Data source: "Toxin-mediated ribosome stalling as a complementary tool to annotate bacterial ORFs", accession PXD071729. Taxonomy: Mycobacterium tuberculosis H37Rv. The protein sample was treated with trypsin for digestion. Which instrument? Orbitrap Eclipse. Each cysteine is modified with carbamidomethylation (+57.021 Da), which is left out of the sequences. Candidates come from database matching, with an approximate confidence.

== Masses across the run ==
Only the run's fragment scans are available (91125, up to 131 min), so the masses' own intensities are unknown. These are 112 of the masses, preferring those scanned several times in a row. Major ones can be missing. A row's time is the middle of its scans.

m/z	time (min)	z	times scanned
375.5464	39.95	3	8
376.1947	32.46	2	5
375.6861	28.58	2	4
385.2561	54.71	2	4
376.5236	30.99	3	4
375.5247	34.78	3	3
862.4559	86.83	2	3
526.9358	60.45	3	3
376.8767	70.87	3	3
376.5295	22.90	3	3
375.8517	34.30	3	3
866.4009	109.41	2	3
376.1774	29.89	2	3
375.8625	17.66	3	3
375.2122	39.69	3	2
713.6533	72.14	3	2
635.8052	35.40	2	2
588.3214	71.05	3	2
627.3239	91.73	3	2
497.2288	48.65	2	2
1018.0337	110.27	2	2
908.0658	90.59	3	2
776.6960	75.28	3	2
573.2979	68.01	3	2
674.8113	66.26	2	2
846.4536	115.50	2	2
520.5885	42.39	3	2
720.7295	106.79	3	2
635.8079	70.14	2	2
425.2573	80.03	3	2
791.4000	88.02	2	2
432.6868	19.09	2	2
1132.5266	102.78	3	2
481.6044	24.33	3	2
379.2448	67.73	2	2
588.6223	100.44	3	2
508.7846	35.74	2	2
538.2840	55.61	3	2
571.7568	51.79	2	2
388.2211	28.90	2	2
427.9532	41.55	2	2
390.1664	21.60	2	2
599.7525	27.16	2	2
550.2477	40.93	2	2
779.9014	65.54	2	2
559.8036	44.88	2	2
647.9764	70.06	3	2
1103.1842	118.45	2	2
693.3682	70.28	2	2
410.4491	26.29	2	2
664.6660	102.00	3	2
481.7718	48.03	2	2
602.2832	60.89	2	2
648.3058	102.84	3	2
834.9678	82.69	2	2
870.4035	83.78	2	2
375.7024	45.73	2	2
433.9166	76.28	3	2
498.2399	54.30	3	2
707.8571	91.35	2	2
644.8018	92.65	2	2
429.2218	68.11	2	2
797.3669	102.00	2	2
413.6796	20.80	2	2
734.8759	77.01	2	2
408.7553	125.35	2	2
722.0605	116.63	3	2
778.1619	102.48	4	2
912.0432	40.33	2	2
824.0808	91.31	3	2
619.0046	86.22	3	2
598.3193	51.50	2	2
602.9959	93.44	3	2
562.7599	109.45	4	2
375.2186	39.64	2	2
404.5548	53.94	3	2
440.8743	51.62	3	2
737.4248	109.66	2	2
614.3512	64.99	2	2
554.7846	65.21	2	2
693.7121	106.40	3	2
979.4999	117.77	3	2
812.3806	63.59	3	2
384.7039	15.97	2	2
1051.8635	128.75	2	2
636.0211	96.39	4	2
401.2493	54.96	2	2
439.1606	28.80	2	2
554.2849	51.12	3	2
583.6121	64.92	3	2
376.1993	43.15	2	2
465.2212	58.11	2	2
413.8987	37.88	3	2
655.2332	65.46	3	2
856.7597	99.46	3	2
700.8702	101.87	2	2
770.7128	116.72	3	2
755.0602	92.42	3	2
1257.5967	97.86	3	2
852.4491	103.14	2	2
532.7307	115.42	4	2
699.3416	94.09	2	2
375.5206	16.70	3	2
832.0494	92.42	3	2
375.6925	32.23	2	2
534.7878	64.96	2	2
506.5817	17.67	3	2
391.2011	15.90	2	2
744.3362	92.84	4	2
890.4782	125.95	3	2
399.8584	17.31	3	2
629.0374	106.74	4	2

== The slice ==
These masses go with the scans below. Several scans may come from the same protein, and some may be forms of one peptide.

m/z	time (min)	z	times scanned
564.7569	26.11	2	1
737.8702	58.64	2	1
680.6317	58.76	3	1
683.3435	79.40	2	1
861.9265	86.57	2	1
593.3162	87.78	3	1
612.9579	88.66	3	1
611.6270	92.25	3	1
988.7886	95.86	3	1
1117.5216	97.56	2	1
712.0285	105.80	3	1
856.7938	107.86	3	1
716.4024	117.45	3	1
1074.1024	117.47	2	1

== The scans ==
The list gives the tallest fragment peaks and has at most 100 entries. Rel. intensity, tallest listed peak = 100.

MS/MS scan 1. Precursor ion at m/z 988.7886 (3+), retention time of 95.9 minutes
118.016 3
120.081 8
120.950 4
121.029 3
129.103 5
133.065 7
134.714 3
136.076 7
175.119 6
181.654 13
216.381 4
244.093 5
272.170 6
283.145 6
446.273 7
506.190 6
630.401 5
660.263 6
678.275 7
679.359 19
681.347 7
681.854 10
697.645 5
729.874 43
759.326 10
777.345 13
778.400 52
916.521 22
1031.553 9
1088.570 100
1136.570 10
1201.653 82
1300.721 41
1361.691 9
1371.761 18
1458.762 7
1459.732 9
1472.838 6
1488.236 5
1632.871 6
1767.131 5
Call: FYQASSSEM(+15.99)FGASPPPQNELTPFYPR, probability 90%
Source protein: GDP-mannose 4,6-dehydratase (gmdA, P71790)
Identified fragments:
175.119 y1
272.170 y2
679.359 y5
1136.570 y9
1361.691 y11
681.347 y11^2+
729.874 y12^2+
778.400 y13^2+
283.145 a2
120.081 Imm-F
136.076 Imm-Y
681.854 y11^2+ 13C

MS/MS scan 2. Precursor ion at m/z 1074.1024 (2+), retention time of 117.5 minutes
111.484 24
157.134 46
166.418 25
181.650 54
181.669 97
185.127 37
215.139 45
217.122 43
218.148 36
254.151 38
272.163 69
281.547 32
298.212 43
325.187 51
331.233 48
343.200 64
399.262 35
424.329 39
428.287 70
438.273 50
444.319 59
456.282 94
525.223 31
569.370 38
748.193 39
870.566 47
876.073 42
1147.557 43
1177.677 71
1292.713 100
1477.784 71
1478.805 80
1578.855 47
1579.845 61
Call: ALITGITGQDGSYLAELLLAK, probability 99%
Source protein: GDP-mannose 4,6-dehydratase (gmdA, P71790)
Identified fragments:
218.148 y2
331.233 y3
444.319 y4
870.566 y8
1177.677 y11
1292.713 y12
1477.784 y14
1578.855 y15
185.127 b2
298.212 b3
399.262 b4
456.282 b5
569.370 b6
438.273 b5-H2O
157.134 a2
428.287 a5
215.139 internal IT
254.151 internal ITG-H2O
272.163 internal ITG
1579.845 y15 13C

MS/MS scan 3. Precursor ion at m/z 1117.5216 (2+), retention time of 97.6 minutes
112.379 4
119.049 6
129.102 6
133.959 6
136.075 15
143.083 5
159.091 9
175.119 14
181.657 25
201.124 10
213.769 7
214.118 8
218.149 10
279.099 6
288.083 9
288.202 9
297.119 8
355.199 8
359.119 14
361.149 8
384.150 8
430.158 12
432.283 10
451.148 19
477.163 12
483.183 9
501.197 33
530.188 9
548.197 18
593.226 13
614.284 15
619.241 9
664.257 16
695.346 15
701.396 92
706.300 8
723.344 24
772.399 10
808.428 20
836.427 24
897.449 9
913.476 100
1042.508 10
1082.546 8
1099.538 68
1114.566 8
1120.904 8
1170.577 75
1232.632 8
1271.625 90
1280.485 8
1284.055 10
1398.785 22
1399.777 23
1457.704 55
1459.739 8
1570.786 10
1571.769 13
Call: YDGDAAALWTAGEPDGNELLR, probability 99%
Source protein: Conserved protein (Rv1156, O06554)
Identified fragments:
175.119 y1
288.202 y2
701.396 y6
913.476 y8
1042.508 y9
1099.538 y10
1170.577 y11
1271.625 y12
1457.704 y13
1570.786 y14
279.099 b2
451.148 b4
593.226 b6
664.257 b7
143.083 internal AA
214.118 internal AAA
288.083 internal DGD
359.119 internal DGDA
384.150 internal PDGN
136.075 Imm-Y
159.091 Imm-W
Likely interfering peptide: SIAEQGHLPAEVLDTAAVTIAK (2+, m/z 1117.61): b2 201.124, y2 218.149, y4 432.283, b7 723.344, b8 836.427, b12 1232.632, y14 1398.785

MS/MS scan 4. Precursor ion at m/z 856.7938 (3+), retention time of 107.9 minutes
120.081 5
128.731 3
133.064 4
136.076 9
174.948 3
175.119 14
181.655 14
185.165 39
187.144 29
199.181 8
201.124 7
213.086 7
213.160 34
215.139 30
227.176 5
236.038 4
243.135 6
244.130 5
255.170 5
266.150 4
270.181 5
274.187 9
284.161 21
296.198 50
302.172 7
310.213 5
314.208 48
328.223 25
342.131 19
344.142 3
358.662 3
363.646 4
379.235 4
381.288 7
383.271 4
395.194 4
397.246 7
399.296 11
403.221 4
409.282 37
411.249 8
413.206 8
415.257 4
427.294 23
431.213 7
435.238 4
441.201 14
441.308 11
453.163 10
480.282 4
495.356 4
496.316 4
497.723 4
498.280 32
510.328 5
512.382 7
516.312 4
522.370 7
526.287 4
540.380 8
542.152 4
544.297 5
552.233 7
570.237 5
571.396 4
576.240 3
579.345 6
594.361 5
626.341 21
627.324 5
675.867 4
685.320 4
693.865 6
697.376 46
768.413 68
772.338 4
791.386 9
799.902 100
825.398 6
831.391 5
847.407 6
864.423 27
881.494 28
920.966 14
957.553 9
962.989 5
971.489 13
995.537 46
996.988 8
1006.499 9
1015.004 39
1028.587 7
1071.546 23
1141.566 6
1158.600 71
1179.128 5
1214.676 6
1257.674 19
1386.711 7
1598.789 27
Call: LVTLLSTIEPDEVYNLAAQSHVR, probability 99%
Source protein: GDP-mannose 4,6-dehydratase (gmdA, P71790)
Identified fragments:
175.119 y1
274.187 y2
411.249 y3
498.280 y4
626.341 y5
697.376 y6
768.413 y7
881.494 y8
995.537 y9
1158.600 y10
1257.674 y11
1386.711 y12
693.865 y12^2+
1598.789 y14
799.902 y14^2+
864.423 y15^2+
920.966 y16^2+
971.489 y17^2+
1015.004 y18^2+
1071.546 y19^2+
213.160 b2
314.208 b3
427.294 b4
540.380 b5
1141.566 y10-NH3
791.386 y14-NH3^2+
1006.499 y18-NH3^2+
296.198 b3-H2O
409.282 b4-H2O
522.370 b5-H2O
185.165 a2
399.296 a4
512.382 a5
187.144 internal TL-CO
199.181 internal LL-CO
201.124 internal VT
213.086 internal PD
215.139 internal TL
227.176 internal LL
243.135 internal IE
284.161 internal LST-H2O
302.172 internal LST
310.213 internal TLL-H2O
328.223 internal TLL
342.131 internal EPD
415.257 internal TLLS
431.213 internal STIE
441.201 internal PDEV
136.076 Imm-Y

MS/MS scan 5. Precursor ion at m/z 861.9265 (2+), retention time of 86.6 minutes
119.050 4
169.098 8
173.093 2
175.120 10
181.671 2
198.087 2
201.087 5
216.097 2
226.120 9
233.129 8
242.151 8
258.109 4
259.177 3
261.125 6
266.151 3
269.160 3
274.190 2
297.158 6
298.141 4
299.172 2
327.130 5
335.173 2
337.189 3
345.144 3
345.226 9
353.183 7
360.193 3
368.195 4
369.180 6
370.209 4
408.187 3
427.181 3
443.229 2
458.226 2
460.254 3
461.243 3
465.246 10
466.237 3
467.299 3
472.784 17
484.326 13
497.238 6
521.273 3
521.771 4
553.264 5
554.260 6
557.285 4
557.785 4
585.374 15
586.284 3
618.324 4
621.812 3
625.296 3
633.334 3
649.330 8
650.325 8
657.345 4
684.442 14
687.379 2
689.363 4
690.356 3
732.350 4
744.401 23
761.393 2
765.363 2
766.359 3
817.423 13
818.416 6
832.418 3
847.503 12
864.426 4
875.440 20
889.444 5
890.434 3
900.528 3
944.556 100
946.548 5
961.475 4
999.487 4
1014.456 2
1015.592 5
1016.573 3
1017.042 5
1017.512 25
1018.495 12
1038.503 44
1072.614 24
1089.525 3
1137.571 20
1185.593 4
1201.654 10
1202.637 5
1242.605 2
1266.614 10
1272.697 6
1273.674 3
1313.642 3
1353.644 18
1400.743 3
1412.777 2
Call: AGIQSEVYMGNLDAVR, probability 99%
Source protein: GDP-mannose 4,6-dehydratase (gmdA, P71790)
Identified fragments:
175.120 y1
274.190 y2
345.226 y3
460.254 y4
687.379 y6
744.401 y7
875.440 y8
1038.503 y9
1137.571 y10
1266.614 y11
1353.644 y12
242.151 b3
370.209 b4
586.284 b6
443.229 y4-NH3
625.296 y11-NH3^2+
732.350 y13-H2O^2+
353.183 b4-NH3
299.172 internal GIQ
327.130 internal QSE-H2O
345.144 internal QSE
458.226 internal IQSE

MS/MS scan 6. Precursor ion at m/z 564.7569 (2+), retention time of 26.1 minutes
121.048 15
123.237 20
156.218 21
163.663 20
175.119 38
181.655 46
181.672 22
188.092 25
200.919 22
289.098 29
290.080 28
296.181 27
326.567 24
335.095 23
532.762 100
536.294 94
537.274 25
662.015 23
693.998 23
Call: no reliable match

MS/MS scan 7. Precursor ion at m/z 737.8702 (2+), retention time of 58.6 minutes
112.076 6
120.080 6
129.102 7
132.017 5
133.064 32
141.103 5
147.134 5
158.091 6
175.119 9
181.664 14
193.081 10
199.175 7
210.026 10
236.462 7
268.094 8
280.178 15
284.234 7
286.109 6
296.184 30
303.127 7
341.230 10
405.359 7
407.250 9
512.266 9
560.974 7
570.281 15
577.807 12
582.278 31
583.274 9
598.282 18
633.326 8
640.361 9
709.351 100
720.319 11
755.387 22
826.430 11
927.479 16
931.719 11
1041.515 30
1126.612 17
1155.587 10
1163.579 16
Call: ALRPAMDATNLQSS, probability 99%
Source protein: Probable conserved lipoprotein LppY (lppY, O53246)
Identified fragments:
193.081 y2
341.230 b3
640.361 b6
755.387 b7
826.430 b8
927.479 b9
1041.515 b10
577.807 b11^2+
303.127 y3-H2O
633.326 b12-NH3^2+

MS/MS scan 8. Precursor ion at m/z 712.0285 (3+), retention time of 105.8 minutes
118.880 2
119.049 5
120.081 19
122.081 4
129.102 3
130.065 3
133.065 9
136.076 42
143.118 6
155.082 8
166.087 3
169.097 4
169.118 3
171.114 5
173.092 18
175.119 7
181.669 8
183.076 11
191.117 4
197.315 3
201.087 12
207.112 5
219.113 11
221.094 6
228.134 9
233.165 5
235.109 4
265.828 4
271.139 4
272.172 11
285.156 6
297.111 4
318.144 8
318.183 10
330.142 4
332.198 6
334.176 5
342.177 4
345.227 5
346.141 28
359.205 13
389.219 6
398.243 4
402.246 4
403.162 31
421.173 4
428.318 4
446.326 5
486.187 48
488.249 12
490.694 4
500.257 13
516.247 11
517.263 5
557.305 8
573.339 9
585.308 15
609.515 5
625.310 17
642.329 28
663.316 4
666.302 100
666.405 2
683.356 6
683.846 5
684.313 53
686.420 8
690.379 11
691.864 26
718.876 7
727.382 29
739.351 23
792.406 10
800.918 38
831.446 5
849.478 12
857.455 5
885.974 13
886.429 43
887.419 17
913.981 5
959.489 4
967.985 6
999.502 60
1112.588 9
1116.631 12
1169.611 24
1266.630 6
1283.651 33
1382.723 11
Call: EAYGLFAVNGILFNHESPR, probability 99%
Source protein: GDP-mannose 4,6-dehydratase (gmdA, P71790)
Identified fragments:
175.119 y1
272.172 y2
359.205 y3
488.249 y4
625.310 y5
739.351 y6
886.429 y7
999.502 y8
500.257 y8^2+
1112.588 y9
1169.611 y10
585.308 y10^2+
1283.651 y11
642.329 y11^2+
1382.723 y12
691.864 y12^2+
727.382 y13^2+
800.918 y14^2+
857.455 y15^2+
885.974 y16^2+
201.087 b2
421.173 b4
342.177 y3-NH3
1266.630 y11-NH3
683.356 y12-NH3^2+
718.876 y13-NH3^2+
792.406 y14-NH3^2+
183.076 b2-H2O
346.141 b3-H2O
403.162 b4-H2O
516.247 b5-H2O
663.316 b6-H2O
173.092 a2
143.118 internal GL-CO
171.114 internal GL
191.117 internal FA-CO
207.112 internal AY-CO
219.113 internal FA
221.094 internal YG
235.109 internal AY
271.139 internal VNG
285.156 internal AVN
318.183 internal GLF
332.198 internal LFA
334.176 internal YGL
389.219 internal GLFA
398.243 internal NGIL
120.081 Imm-F
136.076 Imm-Y

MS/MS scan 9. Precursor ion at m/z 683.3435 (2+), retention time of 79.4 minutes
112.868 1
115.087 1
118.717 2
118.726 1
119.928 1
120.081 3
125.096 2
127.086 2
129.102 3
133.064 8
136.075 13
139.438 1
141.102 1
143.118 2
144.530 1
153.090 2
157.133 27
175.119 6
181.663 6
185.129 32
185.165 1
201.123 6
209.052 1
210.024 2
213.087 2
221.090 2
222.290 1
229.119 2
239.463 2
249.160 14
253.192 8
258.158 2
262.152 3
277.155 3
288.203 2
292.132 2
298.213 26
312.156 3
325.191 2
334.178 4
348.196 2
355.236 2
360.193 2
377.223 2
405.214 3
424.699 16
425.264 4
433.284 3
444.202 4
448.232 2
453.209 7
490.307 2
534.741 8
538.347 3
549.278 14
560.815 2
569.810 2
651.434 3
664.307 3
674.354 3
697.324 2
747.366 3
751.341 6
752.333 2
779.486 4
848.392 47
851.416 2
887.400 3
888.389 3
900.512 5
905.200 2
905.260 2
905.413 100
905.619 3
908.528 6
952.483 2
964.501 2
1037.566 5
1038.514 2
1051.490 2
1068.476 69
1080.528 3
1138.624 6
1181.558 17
Call: ALLYGPSDTWSR, probability 99%
Source protein: Uncharacterized protein Rv1339 (Rv1339, P9WGC1)
Identified fragments:
175.119 y1
262.152 y2
448.232 y3
549.278 y4
664.307 y5
751.341 y6
848.392 y7
424.699 y7^2+
905.413 y8
453.209 y8^2+
1068.476 y9
534.741 y9^2+
1181.558 y10
185.129 b2
298.213 b3
887.400 y8-H2O
888.389 y8-NH3
444.202 y8-H2O^2+
157.133 a2
249.160 internal LY-CO
277.155 internal LY
334.178 internal LYG
136.075 Imm-Y
Likely interfering peptide: DLTEEQLIHLR (2+, m/z 683.87): b2 229.119, y2 288.203, y3 425.264, y4 538.347, y5 651.434, y6 779.486, y7 908.528, y9 1138.624

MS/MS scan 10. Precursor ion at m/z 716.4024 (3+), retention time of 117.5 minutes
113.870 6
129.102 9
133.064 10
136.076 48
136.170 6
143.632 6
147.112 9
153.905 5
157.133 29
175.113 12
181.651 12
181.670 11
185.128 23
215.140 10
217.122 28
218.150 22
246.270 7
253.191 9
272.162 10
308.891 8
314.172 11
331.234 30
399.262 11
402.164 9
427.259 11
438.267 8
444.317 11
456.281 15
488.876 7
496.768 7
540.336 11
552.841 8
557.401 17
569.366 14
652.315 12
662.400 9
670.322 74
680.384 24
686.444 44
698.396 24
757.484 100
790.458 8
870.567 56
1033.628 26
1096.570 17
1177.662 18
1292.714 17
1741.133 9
The same neutral mass as scan 2, at another charge and at about the same time. Recurring here: that scan's b4, b5, b6, y2, y3, y4, y8 and y12.
Call: ALITGITGQDGSYLAELLLAK, probability 99%
Source protein: GDP-mannose 4,6-dehydratase (gmdA, P71790)
Identified fragments:
147.112 y1
218.150 y2
331.234 y3
444.317 y4
557.401 y5
686.444 y6
757.484 y7
870.567 y8
1033.628 y9
1292.714 y12
185.128 b2
399.262 b4
456.281 b5
569.366 b6
129.102 y1-H2O
438.267 b5-H2O
1096.570 b12-H2O
157.133 a2
215.140 internal IT
272.162 internal ITG
314.172 internal LAE
402.164 internal TGQD
136.076 Imm-Y

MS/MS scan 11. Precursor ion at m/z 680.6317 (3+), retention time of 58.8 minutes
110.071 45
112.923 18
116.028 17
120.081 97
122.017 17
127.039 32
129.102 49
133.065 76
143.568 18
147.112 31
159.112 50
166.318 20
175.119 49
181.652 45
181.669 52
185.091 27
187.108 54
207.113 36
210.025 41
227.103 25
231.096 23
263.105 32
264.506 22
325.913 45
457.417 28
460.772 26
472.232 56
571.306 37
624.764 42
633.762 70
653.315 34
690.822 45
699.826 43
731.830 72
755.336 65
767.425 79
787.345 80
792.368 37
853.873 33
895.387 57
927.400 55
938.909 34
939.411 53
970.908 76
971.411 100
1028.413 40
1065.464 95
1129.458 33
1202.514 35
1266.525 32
Call: VSFDEPVHTGDTTGM(+15.99)GSMR, probability 70% or VSFDEPVHTGDTTGMGSM(+15.99)R, probability 30%
Localization is not certain.
Source protein: GDP-mannose 4,6-dehydratase (gmdA, P71790)
Identified fragments for the first candidate:
175.119 y1
1028.413 y10
1129.458 y11
1266.525 y12
633.762 y12^2+
731.830 y14^2+
853.873 y16^2+
927.400 y17^2+
970.908 y18^2+
187.108 b2
792.368 y8-CH4SO
1065.464 y11-CH4SO
624.764 y12-H2O^2+
699.826 y14-CH4SO^2+
787.345 y15-H2O^2+
938.909 y18-CH4SO^2+
159.112 a2
227.103 internal EP
263.105 internal FD
110.071 Imm-H
120.081 Imm-F
939.411 y18-CH4SO^2+ 13C
971.411 y18^2+ 13C

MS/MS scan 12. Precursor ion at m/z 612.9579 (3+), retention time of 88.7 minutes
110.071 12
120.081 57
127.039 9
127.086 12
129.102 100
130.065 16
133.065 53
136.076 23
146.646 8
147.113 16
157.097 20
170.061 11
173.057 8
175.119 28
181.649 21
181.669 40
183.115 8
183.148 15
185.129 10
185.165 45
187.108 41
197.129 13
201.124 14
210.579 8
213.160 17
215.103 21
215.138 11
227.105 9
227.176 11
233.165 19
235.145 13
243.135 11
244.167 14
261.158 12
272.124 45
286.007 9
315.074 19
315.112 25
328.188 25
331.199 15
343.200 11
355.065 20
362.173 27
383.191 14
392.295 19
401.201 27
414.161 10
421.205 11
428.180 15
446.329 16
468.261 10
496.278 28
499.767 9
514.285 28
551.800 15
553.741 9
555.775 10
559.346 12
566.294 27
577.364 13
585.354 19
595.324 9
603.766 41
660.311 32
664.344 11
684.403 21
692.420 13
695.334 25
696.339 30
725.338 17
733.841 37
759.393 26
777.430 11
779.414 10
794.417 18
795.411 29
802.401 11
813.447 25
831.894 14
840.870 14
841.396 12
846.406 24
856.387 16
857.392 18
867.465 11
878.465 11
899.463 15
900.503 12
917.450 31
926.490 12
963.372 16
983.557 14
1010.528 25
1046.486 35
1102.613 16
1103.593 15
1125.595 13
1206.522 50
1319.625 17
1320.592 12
Call: GVDVFLCEASW(+3.99)THSPK, probability 85%
Source protein: Uncharacterized protein Rv1339 (Rv1339, P9WGC1)
Identified fragments:
147.113 y1
244.167 y2
331.199 y3
468.261 y4
759.393 y6
846.406 y7
917.450 y8
1046.486 y9
1206.522 y10
603.766 y10^2+
1319.625 y11
660.311 y11^2+
733.841 y12^2+
157.097 b2
272.124 b3
725.338 y12-NH3^2+
831.894 y14-H2O^2+
129.102 a2
362.173 internal DVF
110.071 Imm-H
120.081 Imm-F

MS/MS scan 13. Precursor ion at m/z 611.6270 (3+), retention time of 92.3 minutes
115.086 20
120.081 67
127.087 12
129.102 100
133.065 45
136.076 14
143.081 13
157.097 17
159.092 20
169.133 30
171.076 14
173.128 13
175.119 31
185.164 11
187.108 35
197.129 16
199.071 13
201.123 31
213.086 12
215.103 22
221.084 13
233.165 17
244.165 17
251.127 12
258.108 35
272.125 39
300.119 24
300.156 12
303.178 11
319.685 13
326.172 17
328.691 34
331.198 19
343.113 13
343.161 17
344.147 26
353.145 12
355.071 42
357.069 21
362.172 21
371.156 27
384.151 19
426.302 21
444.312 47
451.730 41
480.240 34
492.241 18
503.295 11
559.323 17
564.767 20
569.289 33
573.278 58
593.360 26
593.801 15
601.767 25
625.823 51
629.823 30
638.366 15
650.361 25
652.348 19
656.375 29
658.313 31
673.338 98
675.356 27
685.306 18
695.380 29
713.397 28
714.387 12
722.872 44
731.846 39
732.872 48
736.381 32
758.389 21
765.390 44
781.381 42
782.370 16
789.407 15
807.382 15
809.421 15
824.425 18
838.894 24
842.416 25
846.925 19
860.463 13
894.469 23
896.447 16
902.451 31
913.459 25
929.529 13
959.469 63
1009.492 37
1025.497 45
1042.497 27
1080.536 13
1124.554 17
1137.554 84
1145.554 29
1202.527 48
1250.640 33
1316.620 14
Relative to scan 12, this peptide measures about 3.99 Da lighter. The peaks in common include that scan's b2, b3, y2 and y3. Shifted by that mass, divided by the ion's charge: scan 12's y7 to 842.416, y8 to 913.459, y9 to 1042.497, y10 to 1202.527, y10^2+ to 601.767.
Call: GVDVFLCEASWTHSPK, probability 99%
Source protein: Uncharacterized protein Rv1339 (Rv1339, P9WGC1)
Identified fragments:
244.165 y2
331.198 y3
842.416 y7
913.459 y8
1042.497 y9
1202.527 y10
601.767 y10^2+
658.313 y11^2+
731.846 y12^2+
781.381 y13^2+
838.894 y14^2+
157.097 b2
272.125 b3
129.102 a2
362.172 internal DVF
120.081 Imm-F
159.092 Imm-W
Likely interfering peptide: ESTAVSLWGHDFTVGAR (3+, m/z 611.64): y1 175.119, y3 303.178, y5 503.295, y6 650.361, y7 765.390, y8 902.451, y9 959.469, y10 1145.554

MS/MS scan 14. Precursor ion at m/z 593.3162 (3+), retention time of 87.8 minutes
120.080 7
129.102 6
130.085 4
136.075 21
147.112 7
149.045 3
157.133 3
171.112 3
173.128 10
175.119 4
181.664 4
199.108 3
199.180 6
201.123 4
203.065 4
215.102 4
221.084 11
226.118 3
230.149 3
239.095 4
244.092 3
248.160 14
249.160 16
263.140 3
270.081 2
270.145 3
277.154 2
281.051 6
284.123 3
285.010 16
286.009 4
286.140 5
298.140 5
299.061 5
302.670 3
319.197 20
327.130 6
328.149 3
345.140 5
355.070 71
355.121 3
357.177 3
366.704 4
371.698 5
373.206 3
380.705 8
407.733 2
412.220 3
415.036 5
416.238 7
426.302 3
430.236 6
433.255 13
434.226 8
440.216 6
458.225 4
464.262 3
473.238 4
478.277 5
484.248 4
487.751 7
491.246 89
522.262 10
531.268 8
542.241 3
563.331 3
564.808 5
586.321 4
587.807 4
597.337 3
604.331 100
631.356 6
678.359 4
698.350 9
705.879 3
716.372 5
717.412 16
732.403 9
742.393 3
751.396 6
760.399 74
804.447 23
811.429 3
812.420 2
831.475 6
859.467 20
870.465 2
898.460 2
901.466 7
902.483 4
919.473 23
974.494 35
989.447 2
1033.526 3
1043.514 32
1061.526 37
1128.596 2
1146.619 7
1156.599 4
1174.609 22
Call: YLRPTEVDSLIGDATK, probability 99%
Source protein: GDP-mannose 4,6-dehydratase (gmdA, P71790)
Identified fragments:
147.112 y1
248.160 y2
319.197 y3
434.226 y4
491.246 y5
604.331 y6
302.670 y6^2+
717.412 y7
804.447 y8
919.473 y9
751.396 y14^2+
277.154 b2
433.255 b3
631.356 b5
760.399 b6
380.705 b6^2+
859.467 b7
430.236 b7^2+
974.494 b8
487.751 b8^2+
1061.526 b9
531.268 b9^2+
1174.609 b10
587.807 b10^2+
129.102 y1-H2O
130.085 y1-NH3
230.149 y2-H2O
473.238 y5-H2O
586.321 y6-H2O
901.466 y9-H2O
742.393 b6-H2O
371.698 b6-H2O^2+
1043.514 b9-H2O
522.262 b9-H2O^2+
1156.599 b10-H2O
249.160 a2
732.403 a6
831.475 a7
1033.526 a9
1146.619 a10
171.112 internal IG
173.128 internal SL-CO
199.108 internal PT
201.123 internal SL
203.065 internal DS
215.102 internal VD
244.092 internal GDA
286.140 internal IGD
328.149 internal PTE
345.140 internal GDAT
357.177 internal IGDA
484.248 internal RPTE
136.075 Imm-Y

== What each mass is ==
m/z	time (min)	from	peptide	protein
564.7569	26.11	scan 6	no label	-
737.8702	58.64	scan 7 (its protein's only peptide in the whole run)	ALRPAMDATNLQSS	lppY (rests on one peptide)
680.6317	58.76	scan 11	VSFDEPVHTGDTTGM(+15.99)GSMR (site uncertain)	gmdA
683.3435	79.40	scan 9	ALLYGPSDTWSR	Rv1339
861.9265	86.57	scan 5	AGIQSEVYMGNLDAVR	gmdA
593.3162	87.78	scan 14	YLRPTEVDSLIGDATK	gmdA
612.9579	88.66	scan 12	GVDVFLCEASW(+3.99)THSPK	Rv1339
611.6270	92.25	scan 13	GVDVFLCEASWTHSPK	Rv1339
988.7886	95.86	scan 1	FYQASSSEM(+15.99)FGASPPPQNELTPFYPR	gmdA
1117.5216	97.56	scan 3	YDGDAAALWTAGEPDGNELLR	Conserved protein (O06554)
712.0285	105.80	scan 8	EAYGLFAVNGILFNHESPR	gmdA
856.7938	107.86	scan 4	LVTLLSTIEPDEVYNLAAQSHVR	gmdA
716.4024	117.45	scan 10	ALITGITGQDGSYLAELLLAK	gmdA
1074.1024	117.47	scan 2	ALITGITGQDGSYLAELLLAK	gmdA

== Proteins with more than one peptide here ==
- Scans 1, 2, 4, 5, 8, 10, 11 and 14: 7 peptides of GDP-mannose 4,6-dehydratase (gmdA, P71790). These scans cover residues 4-24, 70-111, 125-150, 169-187, 206-221 and 280-295 of its 340 residues.
- Scans 9, 12 and 13: 2 peptides of Uncharacterized protein Rv1339 (Rv1339, P9WGC1). These scans cover residues 103-114 and 193-208 of its 273 residues.